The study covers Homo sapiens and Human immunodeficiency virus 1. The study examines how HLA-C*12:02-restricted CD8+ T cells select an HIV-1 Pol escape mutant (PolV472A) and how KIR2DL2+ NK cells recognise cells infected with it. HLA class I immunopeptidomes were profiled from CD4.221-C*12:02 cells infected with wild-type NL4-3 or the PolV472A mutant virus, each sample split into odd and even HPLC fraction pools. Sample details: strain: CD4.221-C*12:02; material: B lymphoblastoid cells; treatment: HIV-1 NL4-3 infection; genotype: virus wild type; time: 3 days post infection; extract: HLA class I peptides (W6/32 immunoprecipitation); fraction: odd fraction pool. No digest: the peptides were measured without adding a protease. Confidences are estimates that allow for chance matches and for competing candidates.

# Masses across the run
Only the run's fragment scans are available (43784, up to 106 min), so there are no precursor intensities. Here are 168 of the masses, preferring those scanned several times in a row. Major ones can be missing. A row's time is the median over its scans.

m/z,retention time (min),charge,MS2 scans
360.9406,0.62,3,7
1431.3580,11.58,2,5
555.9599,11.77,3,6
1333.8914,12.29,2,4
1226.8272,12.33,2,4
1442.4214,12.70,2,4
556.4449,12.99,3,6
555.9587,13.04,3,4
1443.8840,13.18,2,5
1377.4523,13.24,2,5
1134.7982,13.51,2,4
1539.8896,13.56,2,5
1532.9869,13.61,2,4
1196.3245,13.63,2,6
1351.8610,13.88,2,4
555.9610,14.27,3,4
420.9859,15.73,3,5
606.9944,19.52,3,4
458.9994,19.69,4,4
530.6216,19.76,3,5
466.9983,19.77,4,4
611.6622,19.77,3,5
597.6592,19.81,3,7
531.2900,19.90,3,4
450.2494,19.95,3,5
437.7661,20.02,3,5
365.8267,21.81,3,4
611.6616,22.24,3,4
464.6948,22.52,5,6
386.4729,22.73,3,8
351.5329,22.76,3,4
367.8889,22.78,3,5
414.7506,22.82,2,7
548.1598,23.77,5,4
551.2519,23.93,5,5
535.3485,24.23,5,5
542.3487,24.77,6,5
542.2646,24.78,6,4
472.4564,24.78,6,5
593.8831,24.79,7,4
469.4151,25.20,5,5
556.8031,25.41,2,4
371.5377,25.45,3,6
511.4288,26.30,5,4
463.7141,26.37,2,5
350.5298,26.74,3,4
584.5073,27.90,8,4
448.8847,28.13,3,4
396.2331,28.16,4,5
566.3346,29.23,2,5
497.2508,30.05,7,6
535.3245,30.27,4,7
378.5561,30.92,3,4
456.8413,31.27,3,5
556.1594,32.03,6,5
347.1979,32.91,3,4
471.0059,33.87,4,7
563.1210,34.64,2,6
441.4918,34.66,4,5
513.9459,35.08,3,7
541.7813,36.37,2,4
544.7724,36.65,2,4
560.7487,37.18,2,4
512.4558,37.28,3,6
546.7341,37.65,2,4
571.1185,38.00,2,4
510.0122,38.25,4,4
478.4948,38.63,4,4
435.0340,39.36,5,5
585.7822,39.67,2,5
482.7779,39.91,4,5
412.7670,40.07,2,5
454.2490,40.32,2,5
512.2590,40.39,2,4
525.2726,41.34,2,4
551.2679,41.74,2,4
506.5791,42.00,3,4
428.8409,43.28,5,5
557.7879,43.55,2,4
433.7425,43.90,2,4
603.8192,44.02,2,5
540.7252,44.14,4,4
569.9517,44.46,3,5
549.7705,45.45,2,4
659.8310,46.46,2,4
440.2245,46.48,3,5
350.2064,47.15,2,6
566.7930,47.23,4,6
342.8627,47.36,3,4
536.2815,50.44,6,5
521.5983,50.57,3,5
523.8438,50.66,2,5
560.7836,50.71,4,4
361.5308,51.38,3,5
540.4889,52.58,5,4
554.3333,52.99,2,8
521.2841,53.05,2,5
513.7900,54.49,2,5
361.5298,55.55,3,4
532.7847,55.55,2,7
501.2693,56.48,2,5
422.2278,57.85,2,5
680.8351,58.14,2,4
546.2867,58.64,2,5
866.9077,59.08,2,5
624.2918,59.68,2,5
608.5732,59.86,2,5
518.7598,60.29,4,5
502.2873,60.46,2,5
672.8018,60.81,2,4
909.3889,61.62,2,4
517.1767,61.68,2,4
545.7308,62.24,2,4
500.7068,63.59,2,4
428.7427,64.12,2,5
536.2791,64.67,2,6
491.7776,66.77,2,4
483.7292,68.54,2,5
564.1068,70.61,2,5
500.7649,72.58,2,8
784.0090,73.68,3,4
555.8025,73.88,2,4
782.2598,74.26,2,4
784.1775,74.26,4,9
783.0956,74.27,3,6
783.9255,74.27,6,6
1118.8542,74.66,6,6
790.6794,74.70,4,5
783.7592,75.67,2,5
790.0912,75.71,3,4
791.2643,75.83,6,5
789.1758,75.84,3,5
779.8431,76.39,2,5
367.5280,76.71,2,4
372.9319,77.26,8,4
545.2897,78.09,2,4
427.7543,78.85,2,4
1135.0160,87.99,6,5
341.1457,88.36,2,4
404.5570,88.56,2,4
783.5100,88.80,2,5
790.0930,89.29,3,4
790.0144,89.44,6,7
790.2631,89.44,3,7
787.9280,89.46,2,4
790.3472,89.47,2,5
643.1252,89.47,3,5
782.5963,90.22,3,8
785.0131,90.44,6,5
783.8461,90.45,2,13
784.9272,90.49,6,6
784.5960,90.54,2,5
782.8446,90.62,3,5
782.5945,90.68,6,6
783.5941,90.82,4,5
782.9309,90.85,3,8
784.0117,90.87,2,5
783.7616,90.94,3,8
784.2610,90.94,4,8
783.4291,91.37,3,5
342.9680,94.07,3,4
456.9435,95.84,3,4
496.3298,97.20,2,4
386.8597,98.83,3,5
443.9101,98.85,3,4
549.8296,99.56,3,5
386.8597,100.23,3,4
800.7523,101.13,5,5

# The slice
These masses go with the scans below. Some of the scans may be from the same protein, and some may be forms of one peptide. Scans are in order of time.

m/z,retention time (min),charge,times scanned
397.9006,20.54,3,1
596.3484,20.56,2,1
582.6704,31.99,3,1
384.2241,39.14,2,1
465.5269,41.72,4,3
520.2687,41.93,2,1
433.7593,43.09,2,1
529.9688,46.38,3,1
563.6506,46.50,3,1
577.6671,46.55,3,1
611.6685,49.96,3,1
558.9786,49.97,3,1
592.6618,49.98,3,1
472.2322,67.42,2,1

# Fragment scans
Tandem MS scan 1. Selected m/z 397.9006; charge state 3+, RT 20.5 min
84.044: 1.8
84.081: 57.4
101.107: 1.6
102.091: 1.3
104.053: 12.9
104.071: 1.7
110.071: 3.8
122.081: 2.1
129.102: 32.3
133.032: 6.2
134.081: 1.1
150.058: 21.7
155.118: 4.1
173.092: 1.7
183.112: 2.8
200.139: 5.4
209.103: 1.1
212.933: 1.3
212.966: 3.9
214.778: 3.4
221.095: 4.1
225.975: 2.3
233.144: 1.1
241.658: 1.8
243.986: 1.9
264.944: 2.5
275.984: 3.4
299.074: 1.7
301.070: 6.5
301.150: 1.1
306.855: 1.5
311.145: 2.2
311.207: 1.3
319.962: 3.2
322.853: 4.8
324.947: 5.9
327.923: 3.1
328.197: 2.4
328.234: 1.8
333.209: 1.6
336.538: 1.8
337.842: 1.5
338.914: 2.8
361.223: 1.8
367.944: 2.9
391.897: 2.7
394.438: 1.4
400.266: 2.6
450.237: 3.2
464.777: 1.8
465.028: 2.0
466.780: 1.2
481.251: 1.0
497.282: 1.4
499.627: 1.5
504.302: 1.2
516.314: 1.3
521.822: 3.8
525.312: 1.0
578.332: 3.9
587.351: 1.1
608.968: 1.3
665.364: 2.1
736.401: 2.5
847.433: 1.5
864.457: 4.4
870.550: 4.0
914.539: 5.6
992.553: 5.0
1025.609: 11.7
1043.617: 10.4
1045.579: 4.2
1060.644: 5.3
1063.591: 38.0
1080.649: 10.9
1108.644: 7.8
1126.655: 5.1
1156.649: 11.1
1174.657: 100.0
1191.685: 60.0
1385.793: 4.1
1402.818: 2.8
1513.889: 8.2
ID: KAKQASKKTAM
Estimated confidence: confident
Labelled peaks: 84.044 -> immonium Q-17; 84.081 -> immonium K-17; 101.107 -> a1; 104.053 -> immonium M; 150.058 -> y1; 183.112 -> b2-17; 200.139 -> b2; 221.095 -> y2; 311.207 -> b3-17; 328.197 -> int. AKQ; 328.234 -> b3; 391.897 -> p-18(3+); 450.237 -> y4; 521.822 -> b10(2+); 578.332 -> y5; 665.364 -> y6; 736.401 -> y7; 847.433 -> y8-17; 864.457 -> y8; 870.550 -> b8; 992.553 -> y9; 1025.609 -> b10-17; 1045.579 -> y10-18; 1063.591 -> y10; 1191.685 -> p

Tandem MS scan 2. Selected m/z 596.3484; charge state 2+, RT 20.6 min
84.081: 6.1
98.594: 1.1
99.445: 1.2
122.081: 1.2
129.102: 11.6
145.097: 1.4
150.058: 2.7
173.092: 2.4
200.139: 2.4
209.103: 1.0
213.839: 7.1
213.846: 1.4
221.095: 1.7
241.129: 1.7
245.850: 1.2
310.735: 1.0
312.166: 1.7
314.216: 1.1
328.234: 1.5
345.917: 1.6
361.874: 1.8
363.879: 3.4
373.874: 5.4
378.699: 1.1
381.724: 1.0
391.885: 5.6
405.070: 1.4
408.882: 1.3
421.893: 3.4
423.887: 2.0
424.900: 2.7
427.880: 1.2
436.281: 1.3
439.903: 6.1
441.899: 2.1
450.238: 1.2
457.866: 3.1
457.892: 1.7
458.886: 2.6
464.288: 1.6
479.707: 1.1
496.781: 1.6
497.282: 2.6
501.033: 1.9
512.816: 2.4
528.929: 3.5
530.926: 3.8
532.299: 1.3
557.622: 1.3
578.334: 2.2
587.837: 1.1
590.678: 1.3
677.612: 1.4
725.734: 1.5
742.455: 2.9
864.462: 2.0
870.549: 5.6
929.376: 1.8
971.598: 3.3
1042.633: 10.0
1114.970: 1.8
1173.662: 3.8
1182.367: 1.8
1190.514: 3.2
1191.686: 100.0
Same neutral mass as scan 1, at another charge and at about the same time. Recurring here: scan 1's b2, b3, b8, y1, y2, y4, y5 and y8.
ID: KAKQASKKTAM
Estimated confidence: confident
Labelled peaks: 84.081 -> immonium K-17; 150.058 -> y1; 200.139 -> b2; 221.095 -> y2; 328.234 -> b3; 450.238 -> y4; 496.781 -> y9(2+); 512.816 -> b10-18(2+); 532.299 -> y10(2+); 578.334 -> y5; 587.837 -> p-17(2+); 742.455 -> b7; 864.462 -> y8; 870.549 -> b8; 971.598 -> b9; 1042.633 -> b10; 1191.686 -> p

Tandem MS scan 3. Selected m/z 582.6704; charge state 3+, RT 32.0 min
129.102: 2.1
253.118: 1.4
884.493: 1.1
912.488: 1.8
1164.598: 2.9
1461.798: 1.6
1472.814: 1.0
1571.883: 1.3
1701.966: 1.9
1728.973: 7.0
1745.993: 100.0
ID: KRSTITSREIQTAVR
Estimated confidence: tentative
Labelled peaks: 1461.798 -> y13; 1472.814 -> b13; 1571.883 -> b14; 1745.993 -> p

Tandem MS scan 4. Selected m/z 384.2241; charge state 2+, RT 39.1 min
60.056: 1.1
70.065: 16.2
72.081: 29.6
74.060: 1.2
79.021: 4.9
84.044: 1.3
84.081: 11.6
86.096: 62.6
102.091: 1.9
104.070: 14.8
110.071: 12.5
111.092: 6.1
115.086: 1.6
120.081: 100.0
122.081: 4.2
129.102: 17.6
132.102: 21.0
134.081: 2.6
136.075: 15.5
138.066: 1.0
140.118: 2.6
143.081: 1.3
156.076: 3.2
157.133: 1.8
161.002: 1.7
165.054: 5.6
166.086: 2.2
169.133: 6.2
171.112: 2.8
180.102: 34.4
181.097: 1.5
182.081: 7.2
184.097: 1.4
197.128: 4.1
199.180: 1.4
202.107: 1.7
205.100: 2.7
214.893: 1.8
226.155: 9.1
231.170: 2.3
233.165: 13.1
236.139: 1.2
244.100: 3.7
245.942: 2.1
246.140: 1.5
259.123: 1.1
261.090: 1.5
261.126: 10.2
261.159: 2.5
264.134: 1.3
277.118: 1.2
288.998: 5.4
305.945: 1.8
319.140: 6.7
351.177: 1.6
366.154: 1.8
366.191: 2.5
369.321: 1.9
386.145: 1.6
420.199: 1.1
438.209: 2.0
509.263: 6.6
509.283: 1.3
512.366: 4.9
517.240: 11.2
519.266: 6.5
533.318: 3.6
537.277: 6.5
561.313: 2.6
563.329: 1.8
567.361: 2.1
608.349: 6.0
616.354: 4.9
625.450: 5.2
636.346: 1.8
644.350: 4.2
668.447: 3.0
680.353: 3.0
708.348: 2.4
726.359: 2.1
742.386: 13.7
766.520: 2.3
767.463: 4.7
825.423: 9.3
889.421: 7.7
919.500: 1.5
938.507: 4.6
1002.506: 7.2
ID: AAAHSVVL
Estimated confidence: leaning
Labelled peaks: 72.081 -> immonium V; 86.096 -> immonium L/I; 110.071 -> immonium H; 115.086 -> a2; 132.102 -> y1; 143.081 -> b2; 231.170 -> y2; 351.177 -> b4; 420.199 -> b5-18; 438.209 -> b5; 509.283 -> a6; 519.266 -> b6-18; 537.277 -> b6; 608.349 -> a7; 636.346 -> b7

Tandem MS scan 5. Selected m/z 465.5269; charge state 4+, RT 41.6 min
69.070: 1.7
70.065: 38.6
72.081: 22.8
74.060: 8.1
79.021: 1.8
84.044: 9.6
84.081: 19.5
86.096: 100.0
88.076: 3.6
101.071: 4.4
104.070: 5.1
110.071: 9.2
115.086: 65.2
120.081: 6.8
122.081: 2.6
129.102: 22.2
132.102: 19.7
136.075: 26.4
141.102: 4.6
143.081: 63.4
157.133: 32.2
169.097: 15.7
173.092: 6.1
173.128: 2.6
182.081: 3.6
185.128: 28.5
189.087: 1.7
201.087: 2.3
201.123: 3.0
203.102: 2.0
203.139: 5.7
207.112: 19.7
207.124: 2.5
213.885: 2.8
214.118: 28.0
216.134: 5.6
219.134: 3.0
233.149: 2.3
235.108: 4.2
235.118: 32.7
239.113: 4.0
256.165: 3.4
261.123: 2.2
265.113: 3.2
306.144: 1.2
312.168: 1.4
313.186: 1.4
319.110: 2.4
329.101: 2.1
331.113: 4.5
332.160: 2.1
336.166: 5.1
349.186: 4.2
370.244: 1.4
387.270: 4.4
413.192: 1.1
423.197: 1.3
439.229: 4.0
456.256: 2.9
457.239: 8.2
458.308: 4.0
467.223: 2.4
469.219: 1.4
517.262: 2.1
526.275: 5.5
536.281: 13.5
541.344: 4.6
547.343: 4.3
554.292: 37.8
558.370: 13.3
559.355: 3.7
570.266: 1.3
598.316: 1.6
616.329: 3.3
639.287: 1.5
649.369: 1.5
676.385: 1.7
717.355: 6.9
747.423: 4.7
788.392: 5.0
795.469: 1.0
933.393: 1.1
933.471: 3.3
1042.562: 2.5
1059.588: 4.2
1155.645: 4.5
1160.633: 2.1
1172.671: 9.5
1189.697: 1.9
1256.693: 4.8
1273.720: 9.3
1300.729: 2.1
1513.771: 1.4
ID: KRSTITSREIQTAVRL
Estimated confidence: fairly confident
Labelled peaks: 72.081 -> immonium V; 74.060 -> immonium T; 84.044 -> immonium E-18; 84.081 -> immonium K-17; 86.096 -> immonium L/I; 101.071 -> immonium Q; 132.102 -> y1; 370.244 -> y3-17; 387.270 -> y3; 456.256 -> b4-17; 458.308 -> y4; 541.344 -> y5-18; 559.355 -> y5; 1042.562 -> b9-17; 1059.588 -> b9; 1155.645 -> b10-17; 1172.671 -> b10; 1256.693 -> y11-17; 1273.720 -> y11; 1300.729 -> b11

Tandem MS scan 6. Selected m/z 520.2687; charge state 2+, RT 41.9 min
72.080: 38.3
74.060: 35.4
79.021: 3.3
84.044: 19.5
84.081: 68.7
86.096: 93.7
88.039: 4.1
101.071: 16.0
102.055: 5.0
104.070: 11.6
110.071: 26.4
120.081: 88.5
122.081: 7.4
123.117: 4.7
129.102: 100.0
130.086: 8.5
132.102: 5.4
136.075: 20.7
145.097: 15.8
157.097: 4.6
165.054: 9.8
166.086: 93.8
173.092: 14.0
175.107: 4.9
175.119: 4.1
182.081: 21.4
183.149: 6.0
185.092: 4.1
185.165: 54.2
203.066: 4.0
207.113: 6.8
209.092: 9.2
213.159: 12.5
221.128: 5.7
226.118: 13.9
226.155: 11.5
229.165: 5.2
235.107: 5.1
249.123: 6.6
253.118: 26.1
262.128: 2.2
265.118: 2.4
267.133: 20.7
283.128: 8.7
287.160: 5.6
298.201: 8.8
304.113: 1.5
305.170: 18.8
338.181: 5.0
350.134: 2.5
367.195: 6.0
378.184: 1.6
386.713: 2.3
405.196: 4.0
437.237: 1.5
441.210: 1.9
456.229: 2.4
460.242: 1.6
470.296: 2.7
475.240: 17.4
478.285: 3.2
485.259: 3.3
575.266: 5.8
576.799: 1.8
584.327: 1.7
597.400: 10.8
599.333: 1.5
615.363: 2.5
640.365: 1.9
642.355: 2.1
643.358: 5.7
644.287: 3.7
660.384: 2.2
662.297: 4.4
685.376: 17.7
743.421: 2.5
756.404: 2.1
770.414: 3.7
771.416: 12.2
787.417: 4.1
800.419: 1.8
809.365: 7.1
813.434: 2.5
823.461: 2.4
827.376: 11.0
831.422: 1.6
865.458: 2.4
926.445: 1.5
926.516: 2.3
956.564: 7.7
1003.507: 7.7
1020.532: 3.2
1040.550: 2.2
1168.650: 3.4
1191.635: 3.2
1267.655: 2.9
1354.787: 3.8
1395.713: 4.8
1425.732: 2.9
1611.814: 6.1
ID: LVKETTDSF
Estimated confidence: confident
Labelled peaks: 72.080 -> immonium V; 74.060 -> immonium T; 84.044 -> immonium E-18; 84.081 -> immonium K-17; 86.096 -> immonium L/I; 88.039 -> immonium D; 102.055 -> immonium E; 120.081 -> immonium F; 166.086 -> y1; 185.165 -> a2; 213.159 -> b2; 235.107 -> y2-18; 253.118 -> y2; 304.113 -> int. TDS; 350.134 -> y3-18; 460.242 -> int. KETT; 470.296 -> b4; 787.417 -> b7; 809.365 -> y7-18; 827.376 -> y7; 926.445 -> y8

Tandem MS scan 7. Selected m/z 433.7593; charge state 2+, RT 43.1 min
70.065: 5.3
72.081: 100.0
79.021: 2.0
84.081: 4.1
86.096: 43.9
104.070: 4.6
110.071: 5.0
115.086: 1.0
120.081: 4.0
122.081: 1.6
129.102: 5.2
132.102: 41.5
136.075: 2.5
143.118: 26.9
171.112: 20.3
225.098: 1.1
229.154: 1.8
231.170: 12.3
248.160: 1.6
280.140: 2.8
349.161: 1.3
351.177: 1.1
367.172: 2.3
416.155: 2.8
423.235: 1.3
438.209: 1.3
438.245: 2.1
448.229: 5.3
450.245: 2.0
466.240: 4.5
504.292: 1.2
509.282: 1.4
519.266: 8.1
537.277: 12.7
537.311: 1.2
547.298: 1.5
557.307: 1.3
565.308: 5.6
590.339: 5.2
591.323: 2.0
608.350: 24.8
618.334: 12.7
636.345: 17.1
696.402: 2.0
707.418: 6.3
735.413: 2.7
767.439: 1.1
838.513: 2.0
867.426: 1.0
ID: VAAAHSVVL
Estimated confidence: confident
Labelled peaks: 72.081 -> immonium V; 86.096 -> immonium L/I; 110.071 -> immonium H; 132.102 -> y1; 143.118 -> a2; 171.112 -> b2; 225.098 -> int. HS; 231.170 -> y2; 280.140 -> int. AAH; 351.177 -> int. AAAH; 367.172 -> int. AAHS; 423.235 -> int. HSVV; 450.245 -> b5; 509.282 -> a6; 519.266 -> b6-18; 537.277 -> b6; 608.350 -> a7; 618.334 -> b7-18; 636.345 -> b7; 696.402 -> y7; 707.418 -> a8; 735.413 -> b8; 767.439 -> y8

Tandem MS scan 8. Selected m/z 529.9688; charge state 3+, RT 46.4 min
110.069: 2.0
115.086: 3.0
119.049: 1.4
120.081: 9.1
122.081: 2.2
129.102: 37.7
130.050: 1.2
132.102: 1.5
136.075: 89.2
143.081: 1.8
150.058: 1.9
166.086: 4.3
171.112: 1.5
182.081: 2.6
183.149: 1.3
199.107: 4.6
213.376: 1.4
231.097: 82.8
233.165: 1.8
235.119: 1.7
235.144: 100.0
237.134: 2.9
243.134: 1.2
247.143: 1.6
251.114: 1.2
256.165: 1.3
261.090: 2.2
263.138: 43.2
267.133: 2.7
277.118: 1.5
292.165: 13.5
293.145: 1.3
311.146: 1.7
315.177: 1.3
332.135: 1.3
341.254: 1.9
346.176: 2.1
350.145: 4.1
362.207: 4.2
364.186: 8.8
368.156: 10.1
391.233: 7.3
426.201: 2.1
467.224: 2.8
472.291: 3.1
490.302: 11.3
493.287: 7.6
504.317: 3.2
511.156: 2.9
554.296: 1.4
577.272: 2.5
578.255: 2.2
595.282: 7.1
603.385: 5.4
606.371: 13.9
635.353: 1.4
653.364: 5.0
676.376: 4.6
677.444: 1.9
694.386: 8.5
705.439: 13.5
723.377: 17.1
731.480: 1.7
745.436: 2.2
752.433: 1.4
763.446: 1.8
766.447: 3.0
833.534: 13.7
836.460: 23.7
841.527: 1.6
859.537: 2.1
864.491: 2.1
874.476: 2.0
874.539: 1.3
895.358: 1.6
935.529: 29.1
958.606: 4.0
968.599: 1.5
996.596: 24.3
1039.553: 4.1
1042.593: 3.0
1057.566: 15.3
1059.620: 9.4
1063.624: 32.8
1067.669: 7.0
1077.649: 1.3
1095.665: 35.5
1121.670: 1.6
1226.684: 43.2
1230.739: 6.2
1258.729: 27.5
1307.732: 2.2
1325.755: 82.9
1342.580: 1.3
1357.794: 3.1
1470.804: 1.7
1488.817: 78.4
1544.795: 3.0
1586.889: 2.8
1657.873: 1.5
ID: VYVYKVLKQVHPD
Estimated confidence: confident
Labelled peaks: 110.069 -> immonium H; 136.075 -> immonium Y; 231.097 -> y2; 235.119 -> int. HP; 235.144 -> a2; 237.134 -> int. VH; 263.138 -> b2; 292.165 -> int. YK; 341.254 -> int. KVL; 350.145 -> y3-18; 362.207 -> b3; 368.156 -> y3; 391.233 -> int. VYK; 426.201 -> int. YVY; 467.224 -> y4; 490.302 -> int. VYKV; 493.287 -> int. KQVH; 504.317 -> int. YKVL; 554.296 -> int. YVYK; 577.272 -> y5-18; 578.255 -> y5-17; 595.282 -> y5; 635.353 -> b5-18; 653.364 -> b5; 723.377 -> y6; 752.433 -> b6; 836.460 -> y7; 935.529 -> y8; 1063.624 -> y9; 1121.670 -> b9; 1226.684 -> y10; 1325.755 -> y11; 1357.794 -> b11; 1470.804 -> y12-18; 1488.817 -> y12

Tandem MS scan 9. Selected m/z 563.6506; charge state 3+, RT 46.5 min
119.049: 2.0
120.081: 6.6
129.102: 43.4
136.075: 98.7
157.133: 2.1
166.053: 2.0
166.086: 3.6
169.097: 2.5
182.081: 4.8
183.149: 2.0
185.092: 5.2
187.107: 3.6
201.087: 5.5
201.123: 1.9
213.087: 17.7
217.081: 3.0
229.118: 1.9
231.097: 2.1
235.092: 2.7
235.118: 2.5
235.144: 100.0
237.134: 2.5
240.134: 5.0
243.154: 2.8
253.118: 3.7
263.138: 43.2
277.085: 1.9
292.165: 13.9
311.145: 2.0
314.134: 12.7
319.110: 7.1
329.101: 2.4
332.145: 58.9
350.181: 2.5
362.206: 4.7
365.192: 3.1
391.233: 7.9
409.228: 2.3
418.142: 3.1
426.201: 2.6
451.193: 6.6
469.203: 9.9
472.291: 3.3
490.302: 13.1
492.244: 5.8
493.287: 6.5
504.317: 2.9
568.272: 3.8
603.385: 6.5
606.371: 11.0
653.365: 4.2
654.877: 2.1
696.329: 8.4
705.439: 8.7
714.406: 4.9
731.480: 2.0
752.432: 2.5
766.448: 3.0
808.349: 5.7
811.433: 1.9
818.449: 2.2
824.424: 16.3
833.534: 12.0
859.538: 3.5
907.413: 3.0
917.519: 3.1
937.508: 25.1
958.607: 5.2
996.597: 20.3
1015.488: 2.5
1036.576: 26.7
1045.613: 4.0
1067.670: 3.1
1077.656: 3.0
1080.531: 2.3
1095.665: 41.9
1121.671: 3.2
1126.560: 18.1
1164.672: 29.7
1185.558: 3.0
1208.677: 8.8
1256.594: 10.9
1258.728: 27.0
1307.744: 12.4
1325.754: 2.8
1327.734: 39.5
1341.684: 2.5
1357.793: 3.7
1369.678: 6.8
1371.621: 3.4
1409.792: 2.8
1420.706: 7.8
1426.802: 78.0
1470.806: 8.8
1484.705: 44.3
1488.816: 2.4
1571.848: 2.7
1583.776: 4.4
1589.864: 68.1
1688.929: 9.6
Relative to scan 8, the neutral mass is about 101.05 Da heavier. The peaks in common include that scan's b2, b3, b5, b6, b9 and b11. Shifted by that mass: that scan's y2 to 332.145 (y3 here), y3 to 469.203 (y4 here), y4 to 568.272 (y5 here), y5 to 696.329 (y6 here), y6 to 824.424 (y7 here).
ID: VYVYKVLKQVHPDT
Estimated confidence: confident
Labelled peaks: 136.075 -> immonium Y; 185.092 -> int. PD-28; 213.087 -> int. PD; 217.081 -> y2-18; 235.092 -> y2; 235.118 -> int. HP; 235.144 -> a2; 237.134 -> int. VH; 263.138 -> b2; 292.165 -> int. YK; 314.134 -> y3-18; 332.145 -> y3; 362.206 -> b3; 365.192 -> int. QVH; 391.233 -> int. VYK; 426.201 -> int. YVY; 451.193 -> y4-18; 469.203 -> y4; 490.302 -> int. VYKV; 493.287 -> int. KQVH; 504.317 -> int. YKVL; 568.272 -> y5; 653.365 -> b5; 696.329 -> y6; 752.432 -> b6; 824.424 -> y7; 937.508 -> y8; 1036.576 -> y9; 1121.671 -> b9; 1164.672 -> y10; 1327.734 -> y11; 1357.793 -> b11; 1426.802 -> y12; 1571.848 -> y13-18; 1589.864 -> y13; 1688.929 -> p

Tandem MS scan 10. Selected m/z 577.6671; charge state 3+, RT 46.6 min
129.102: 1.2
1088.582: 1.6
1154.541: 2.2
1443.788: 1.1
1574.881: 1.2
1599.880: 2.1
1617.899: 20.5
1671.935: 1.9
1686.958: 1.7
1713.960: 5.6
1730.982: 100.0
ID: RSTITSREIQTAVRL
Estimated confidence: tentative
Labelled peaks: 1443.788 -> b13; 1574.881 -> y14; 1599.880 -> b14; 1730.982 -> p

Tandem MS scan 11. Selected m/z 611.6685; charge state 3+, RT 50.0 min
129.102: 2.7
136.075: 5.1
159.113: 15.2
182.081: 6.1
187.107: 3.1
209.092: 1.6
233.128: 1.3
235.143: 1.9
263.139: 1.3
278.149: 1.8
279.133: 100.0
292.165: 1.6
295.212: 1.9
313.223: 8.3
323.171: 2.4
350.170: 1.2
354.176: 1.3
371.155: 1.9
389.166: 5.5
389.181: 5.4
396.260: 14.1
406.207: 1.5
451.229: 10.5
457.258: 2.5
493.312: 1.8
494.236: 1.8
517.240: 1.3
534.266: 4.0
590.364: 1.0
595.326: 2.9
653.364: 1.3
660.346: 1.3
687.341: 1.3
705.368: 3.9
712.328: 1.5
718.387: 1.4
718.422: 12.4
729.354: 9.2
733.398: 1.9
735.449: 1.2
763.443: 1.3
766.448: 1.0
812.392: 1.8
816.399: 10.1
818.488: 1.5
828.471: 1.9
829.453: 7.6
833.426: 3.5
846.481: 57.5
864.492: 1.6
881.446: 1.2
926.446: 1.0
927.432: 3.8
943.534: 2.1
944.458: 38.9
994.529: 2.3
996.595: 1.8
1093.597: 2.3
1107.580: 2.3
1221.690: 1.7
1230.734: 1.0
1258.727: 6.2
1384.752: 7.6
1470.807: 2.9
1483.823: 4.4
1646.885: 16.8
ID: SVYVYKVLKQVHPDTG
Estimated confidence: confident
Labelled peaks: 136.075 -> immonium Y; 159.113 -> a2; 187.107 -> b2; 350.170 -> b3; 371.155 -> y4-18; 389.166 -> y4; 881.446 -> y8; 994.529 -> y9; 1093.597 -> y10; 1221.690 -> y11; 1384.752 -> y12; 1483.823 -> y13; 1646.885 -> y14

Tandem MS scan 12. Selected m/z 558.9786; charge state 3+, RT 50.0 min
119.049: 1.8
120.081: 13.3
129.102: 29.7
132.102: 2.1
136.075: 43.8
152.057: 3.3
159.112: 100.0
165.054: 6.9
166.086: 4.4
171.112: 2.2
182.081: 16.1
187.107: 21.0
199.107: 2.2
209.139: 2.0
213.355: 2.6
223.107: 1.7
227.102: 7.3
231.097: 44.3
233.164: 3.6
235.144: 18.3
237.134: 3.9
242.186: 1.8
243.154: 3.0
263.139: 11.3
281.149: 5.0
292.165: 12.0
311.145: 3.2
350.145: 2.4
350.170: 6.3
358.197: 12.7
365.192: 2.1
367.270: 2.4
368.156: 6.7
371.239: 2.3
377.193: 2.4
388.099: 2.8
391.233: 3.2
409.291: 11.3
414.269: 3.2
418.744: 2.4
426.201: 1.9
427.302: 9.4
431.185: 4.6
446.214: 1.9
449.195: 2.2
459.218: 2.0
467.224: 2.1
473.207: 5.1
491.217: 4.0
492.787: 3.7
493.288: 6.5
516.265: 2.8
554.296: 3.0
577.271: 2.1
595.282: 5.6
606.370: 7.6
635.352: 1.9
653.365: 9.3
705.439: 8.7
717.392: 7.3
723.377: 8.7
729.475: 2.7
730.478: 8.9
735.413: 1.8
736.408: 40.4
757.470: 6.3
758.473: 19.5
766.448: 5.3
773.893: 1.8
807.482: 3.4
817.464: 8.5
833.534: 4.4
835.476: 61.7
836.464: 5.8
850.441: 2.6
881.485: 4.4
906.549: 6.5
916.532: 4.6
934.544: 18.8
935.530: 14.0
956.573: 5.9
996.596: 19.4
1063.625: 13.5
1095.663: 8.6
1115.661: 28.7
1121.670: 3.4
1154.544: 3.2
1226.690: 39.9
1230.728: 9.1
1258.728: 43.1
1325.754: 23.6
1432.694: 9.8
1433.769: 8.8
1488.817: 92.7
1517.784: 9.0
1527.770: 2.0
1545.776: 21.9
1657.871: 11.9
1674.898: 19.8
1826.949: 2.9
Against scan 8, this peptide measures about 87.03 Da heavier. The peaks in common include scan 8's y5, y6, y7, y8, y9, y10, y11 and y12. Moved by the same mass: that scan's b2 to 350.170 (b3 here).
ID: SVYVYKVLKQVHPD
Estimated confidence: confident
Labelled peaks: 136.075 -> immonium Y; 159.112 -> a2; 187.107 -> b2; 209.139 -> int. VH-28; 231.097 -> y2; 235.144 -> int. VY-28; 237.134 -> int. VH; 242.186 -> int. LK; 263.139 -> int. VY; 292.165 -> int. YK; 350.145 -> y3-18; 350.170 -> b3; 365.192 -> int. QVH; 368.156 -> y3; 391.233 -> int. VYK; 426.201 -> int. YVY; 467.224 -> y4; 493.288 -> int. KQVH; 554.296 -> int. YVYK; 577.271 -> y5-18; 595.282 -> y5; 723.377 -> y6; 836.464 -> y7; 934.544 -> b8-18; 935.530 -> y8; 1063.625 -> y9; 1226.690 -> y10; 1325.754 -> y11; 1488.817 -> y12

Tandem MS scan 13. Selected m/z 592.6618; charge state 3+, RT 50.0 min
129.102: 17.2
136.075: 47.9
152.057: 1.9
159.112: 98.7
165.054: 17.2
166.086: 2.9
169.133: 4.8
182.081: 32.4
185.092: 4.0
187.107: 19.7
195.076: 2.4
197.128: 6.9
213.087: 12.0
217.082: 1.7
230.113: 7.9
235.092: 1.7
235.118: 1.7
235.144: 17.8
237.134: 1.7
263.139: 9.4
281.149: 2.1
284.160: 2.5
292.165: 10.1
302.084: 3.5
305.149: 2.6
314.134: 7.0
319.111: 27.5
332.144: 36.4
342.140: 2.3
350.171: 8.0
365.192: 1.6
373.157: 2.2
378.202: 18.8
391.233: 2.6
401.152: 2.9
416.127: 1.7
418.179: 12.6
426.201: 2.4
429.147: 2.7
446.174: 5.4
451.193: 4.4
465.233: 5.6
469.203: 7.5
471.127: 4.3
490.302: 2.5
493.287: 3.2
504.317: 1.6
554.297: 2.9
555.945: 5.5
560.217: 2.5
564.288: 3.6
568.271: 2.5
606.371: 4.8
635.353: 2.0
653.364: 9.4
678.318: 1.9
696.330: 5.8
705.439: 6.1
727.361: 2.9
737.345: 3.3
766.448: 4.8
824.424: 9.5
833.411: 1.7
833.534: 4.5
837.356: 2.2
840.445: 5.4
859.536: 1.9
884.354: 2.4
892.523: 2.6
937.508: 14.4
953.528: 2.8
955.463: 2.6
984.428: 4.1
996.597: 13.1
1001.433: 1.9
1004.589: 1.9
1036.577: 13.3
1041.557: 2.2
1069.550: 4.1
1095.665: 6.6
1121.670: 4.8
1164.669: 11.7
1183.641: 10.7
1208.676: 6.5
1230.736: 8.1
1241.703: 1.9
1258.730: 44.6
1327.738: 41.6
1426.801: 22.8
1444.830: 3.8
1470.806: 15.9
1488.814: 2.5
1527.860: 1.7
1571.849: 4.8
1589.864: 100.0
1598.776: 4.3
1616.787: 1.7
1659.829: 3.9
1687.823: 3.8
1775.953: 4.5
Relative to scan 11, the neutral mass is about 57.02 Da lighter. Shared peaks include that scan's b2 and b3. Shifted by that mass: that scan's y4 to 332.144 (y3 here), y8 to 824.424 (y7 here), y9 to 937.508 (y8 here), y10 to 1036.577 (y9 here), y11 to 1164.669 (y10 here).
ID: SVYVYKVLKQVHPDT
Estimated confidence: confident
Labelled peaks: 136.075 -> immonium Y; 159.112 -> a2; 185.092 -> int. PD-28; 187.107 -> b2; 213.087 -> int. PD; 217.082 -> y2-18; 235.092 -> y2; 235.118 -> int. HP; 235.144 -> int. VY-28; 237.134 -> int. VH; 263.139 -> int. VY; 292.165 -> int. YK; 314.134 -> y3-18; 332.144 -> y3; 350.171 -> b3; 365.192 -> int. QVH; 391.233 -> int. VYK; 426.201 -> int. YVY; 451.193 -> y4-18; 469.203 -> y4; 490.302 -> int. VYKV; 493.287 -> int. KQVH; 504.317 -> int. YKVL; 554.297 -> int. YVYK; 568.271 -> y5; 678.318 -> y6-18; 696.330 -> y6; 824.424 -> y7; 937.508 -> y8; 1036.577 -> y9; 1164.669 -> y10; 1327.738 -> y11; 1426.801 -> y12; 1444.830 -> b12; 1571.849 -> y13-18; 1589.864 -> y13

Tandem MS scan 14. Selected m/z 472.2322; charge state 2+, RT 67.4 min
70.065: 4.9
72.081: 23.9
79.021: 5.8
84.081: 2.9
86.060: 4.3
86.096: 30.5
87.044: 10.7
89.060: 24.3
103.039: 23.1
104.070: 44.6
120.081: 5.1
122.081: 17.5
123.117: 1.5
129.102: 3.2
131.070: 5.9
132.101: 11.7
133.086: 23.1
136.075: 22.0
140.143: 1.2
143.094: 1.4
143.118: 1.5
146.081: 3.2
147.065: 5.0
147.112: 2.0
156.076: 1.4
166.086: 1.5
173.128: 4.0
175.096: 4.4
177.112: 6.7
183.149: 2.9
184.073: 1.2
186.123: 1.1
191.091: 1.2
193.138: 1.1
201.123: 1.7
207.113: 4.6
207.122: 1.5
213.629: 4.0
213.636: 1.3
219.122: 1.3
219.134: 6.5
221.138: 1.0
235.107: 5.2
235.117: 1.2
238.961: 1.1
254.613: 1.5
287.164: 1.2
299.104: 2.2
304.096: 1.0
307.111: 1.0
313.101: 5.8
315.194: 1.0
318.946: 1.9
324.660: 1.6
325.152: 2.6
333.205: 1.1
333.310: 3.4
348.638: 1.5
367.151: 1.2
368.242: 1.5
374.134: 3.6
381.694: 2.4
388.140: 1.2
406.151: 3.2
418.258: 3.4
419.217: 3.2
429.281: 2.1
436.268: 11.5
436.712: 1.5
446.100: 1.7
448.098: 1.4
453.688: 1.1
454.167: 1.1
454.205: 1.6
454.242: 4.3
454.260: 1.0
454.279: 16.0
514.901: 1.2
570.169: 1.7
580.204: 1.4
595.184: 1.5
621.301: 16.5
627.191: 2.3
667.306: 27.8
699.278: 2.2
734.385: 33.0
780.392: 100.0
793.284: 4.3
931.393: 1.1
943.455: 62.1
ID: no peptide assigned

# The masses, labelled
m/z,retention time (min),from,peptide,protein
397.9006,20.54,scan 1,KAKQASKKTAM,RPL24
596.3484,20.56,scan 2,KAKQASKKTAM,RPL24
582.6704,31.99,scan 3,KRSTITSREIQTAVR (uncertain),"H2BC12 (or a close relative), if the peptide is right"
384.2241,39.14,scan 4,AAAHSVVL (uncertain),"EXOC4, if the peptide is right"
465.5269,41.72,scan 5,KRSTITSREIQTAVRL,H2BC12 (or a close relative)
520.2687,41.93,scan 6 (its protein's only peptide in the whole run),LVKETTDSF,CTBS (rests on one peptide)
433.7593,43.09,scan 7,VAAAHSVVL,EXOC4
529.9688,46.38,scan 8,VYVYKVLKQVHPD,H2BC12 (or a close relative)
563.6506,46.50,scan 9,VYVYKVLKQVHPDT,H2BC12 (or a close relative)
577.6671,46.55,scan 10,RSTITSREIQTAVRL (uncertain),"H2BC12 (or a close relative), if the peptide is right"
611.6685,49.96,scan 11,SVYVYKVLKQVHPDTG,H2BC12 (or a close relative)
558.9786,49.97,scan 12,SVYVYKVLKQVHPD,H2BC12 (or a close relative)
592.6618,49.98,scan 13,SVYVYKVLKQVHPDT,H2BC12 (or a close relative)
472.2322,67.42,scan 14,unknown,-

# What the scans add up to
- Scans 5, 8, 9, 11, 12 and 13: 6 peptides of Histone H2B type 1-K (H2BC12, O60814). These scans cover residues 39-54 and 86-101 of its 126 residues. Each could also come from a close relative. Scans 3 and 10 may belong here too.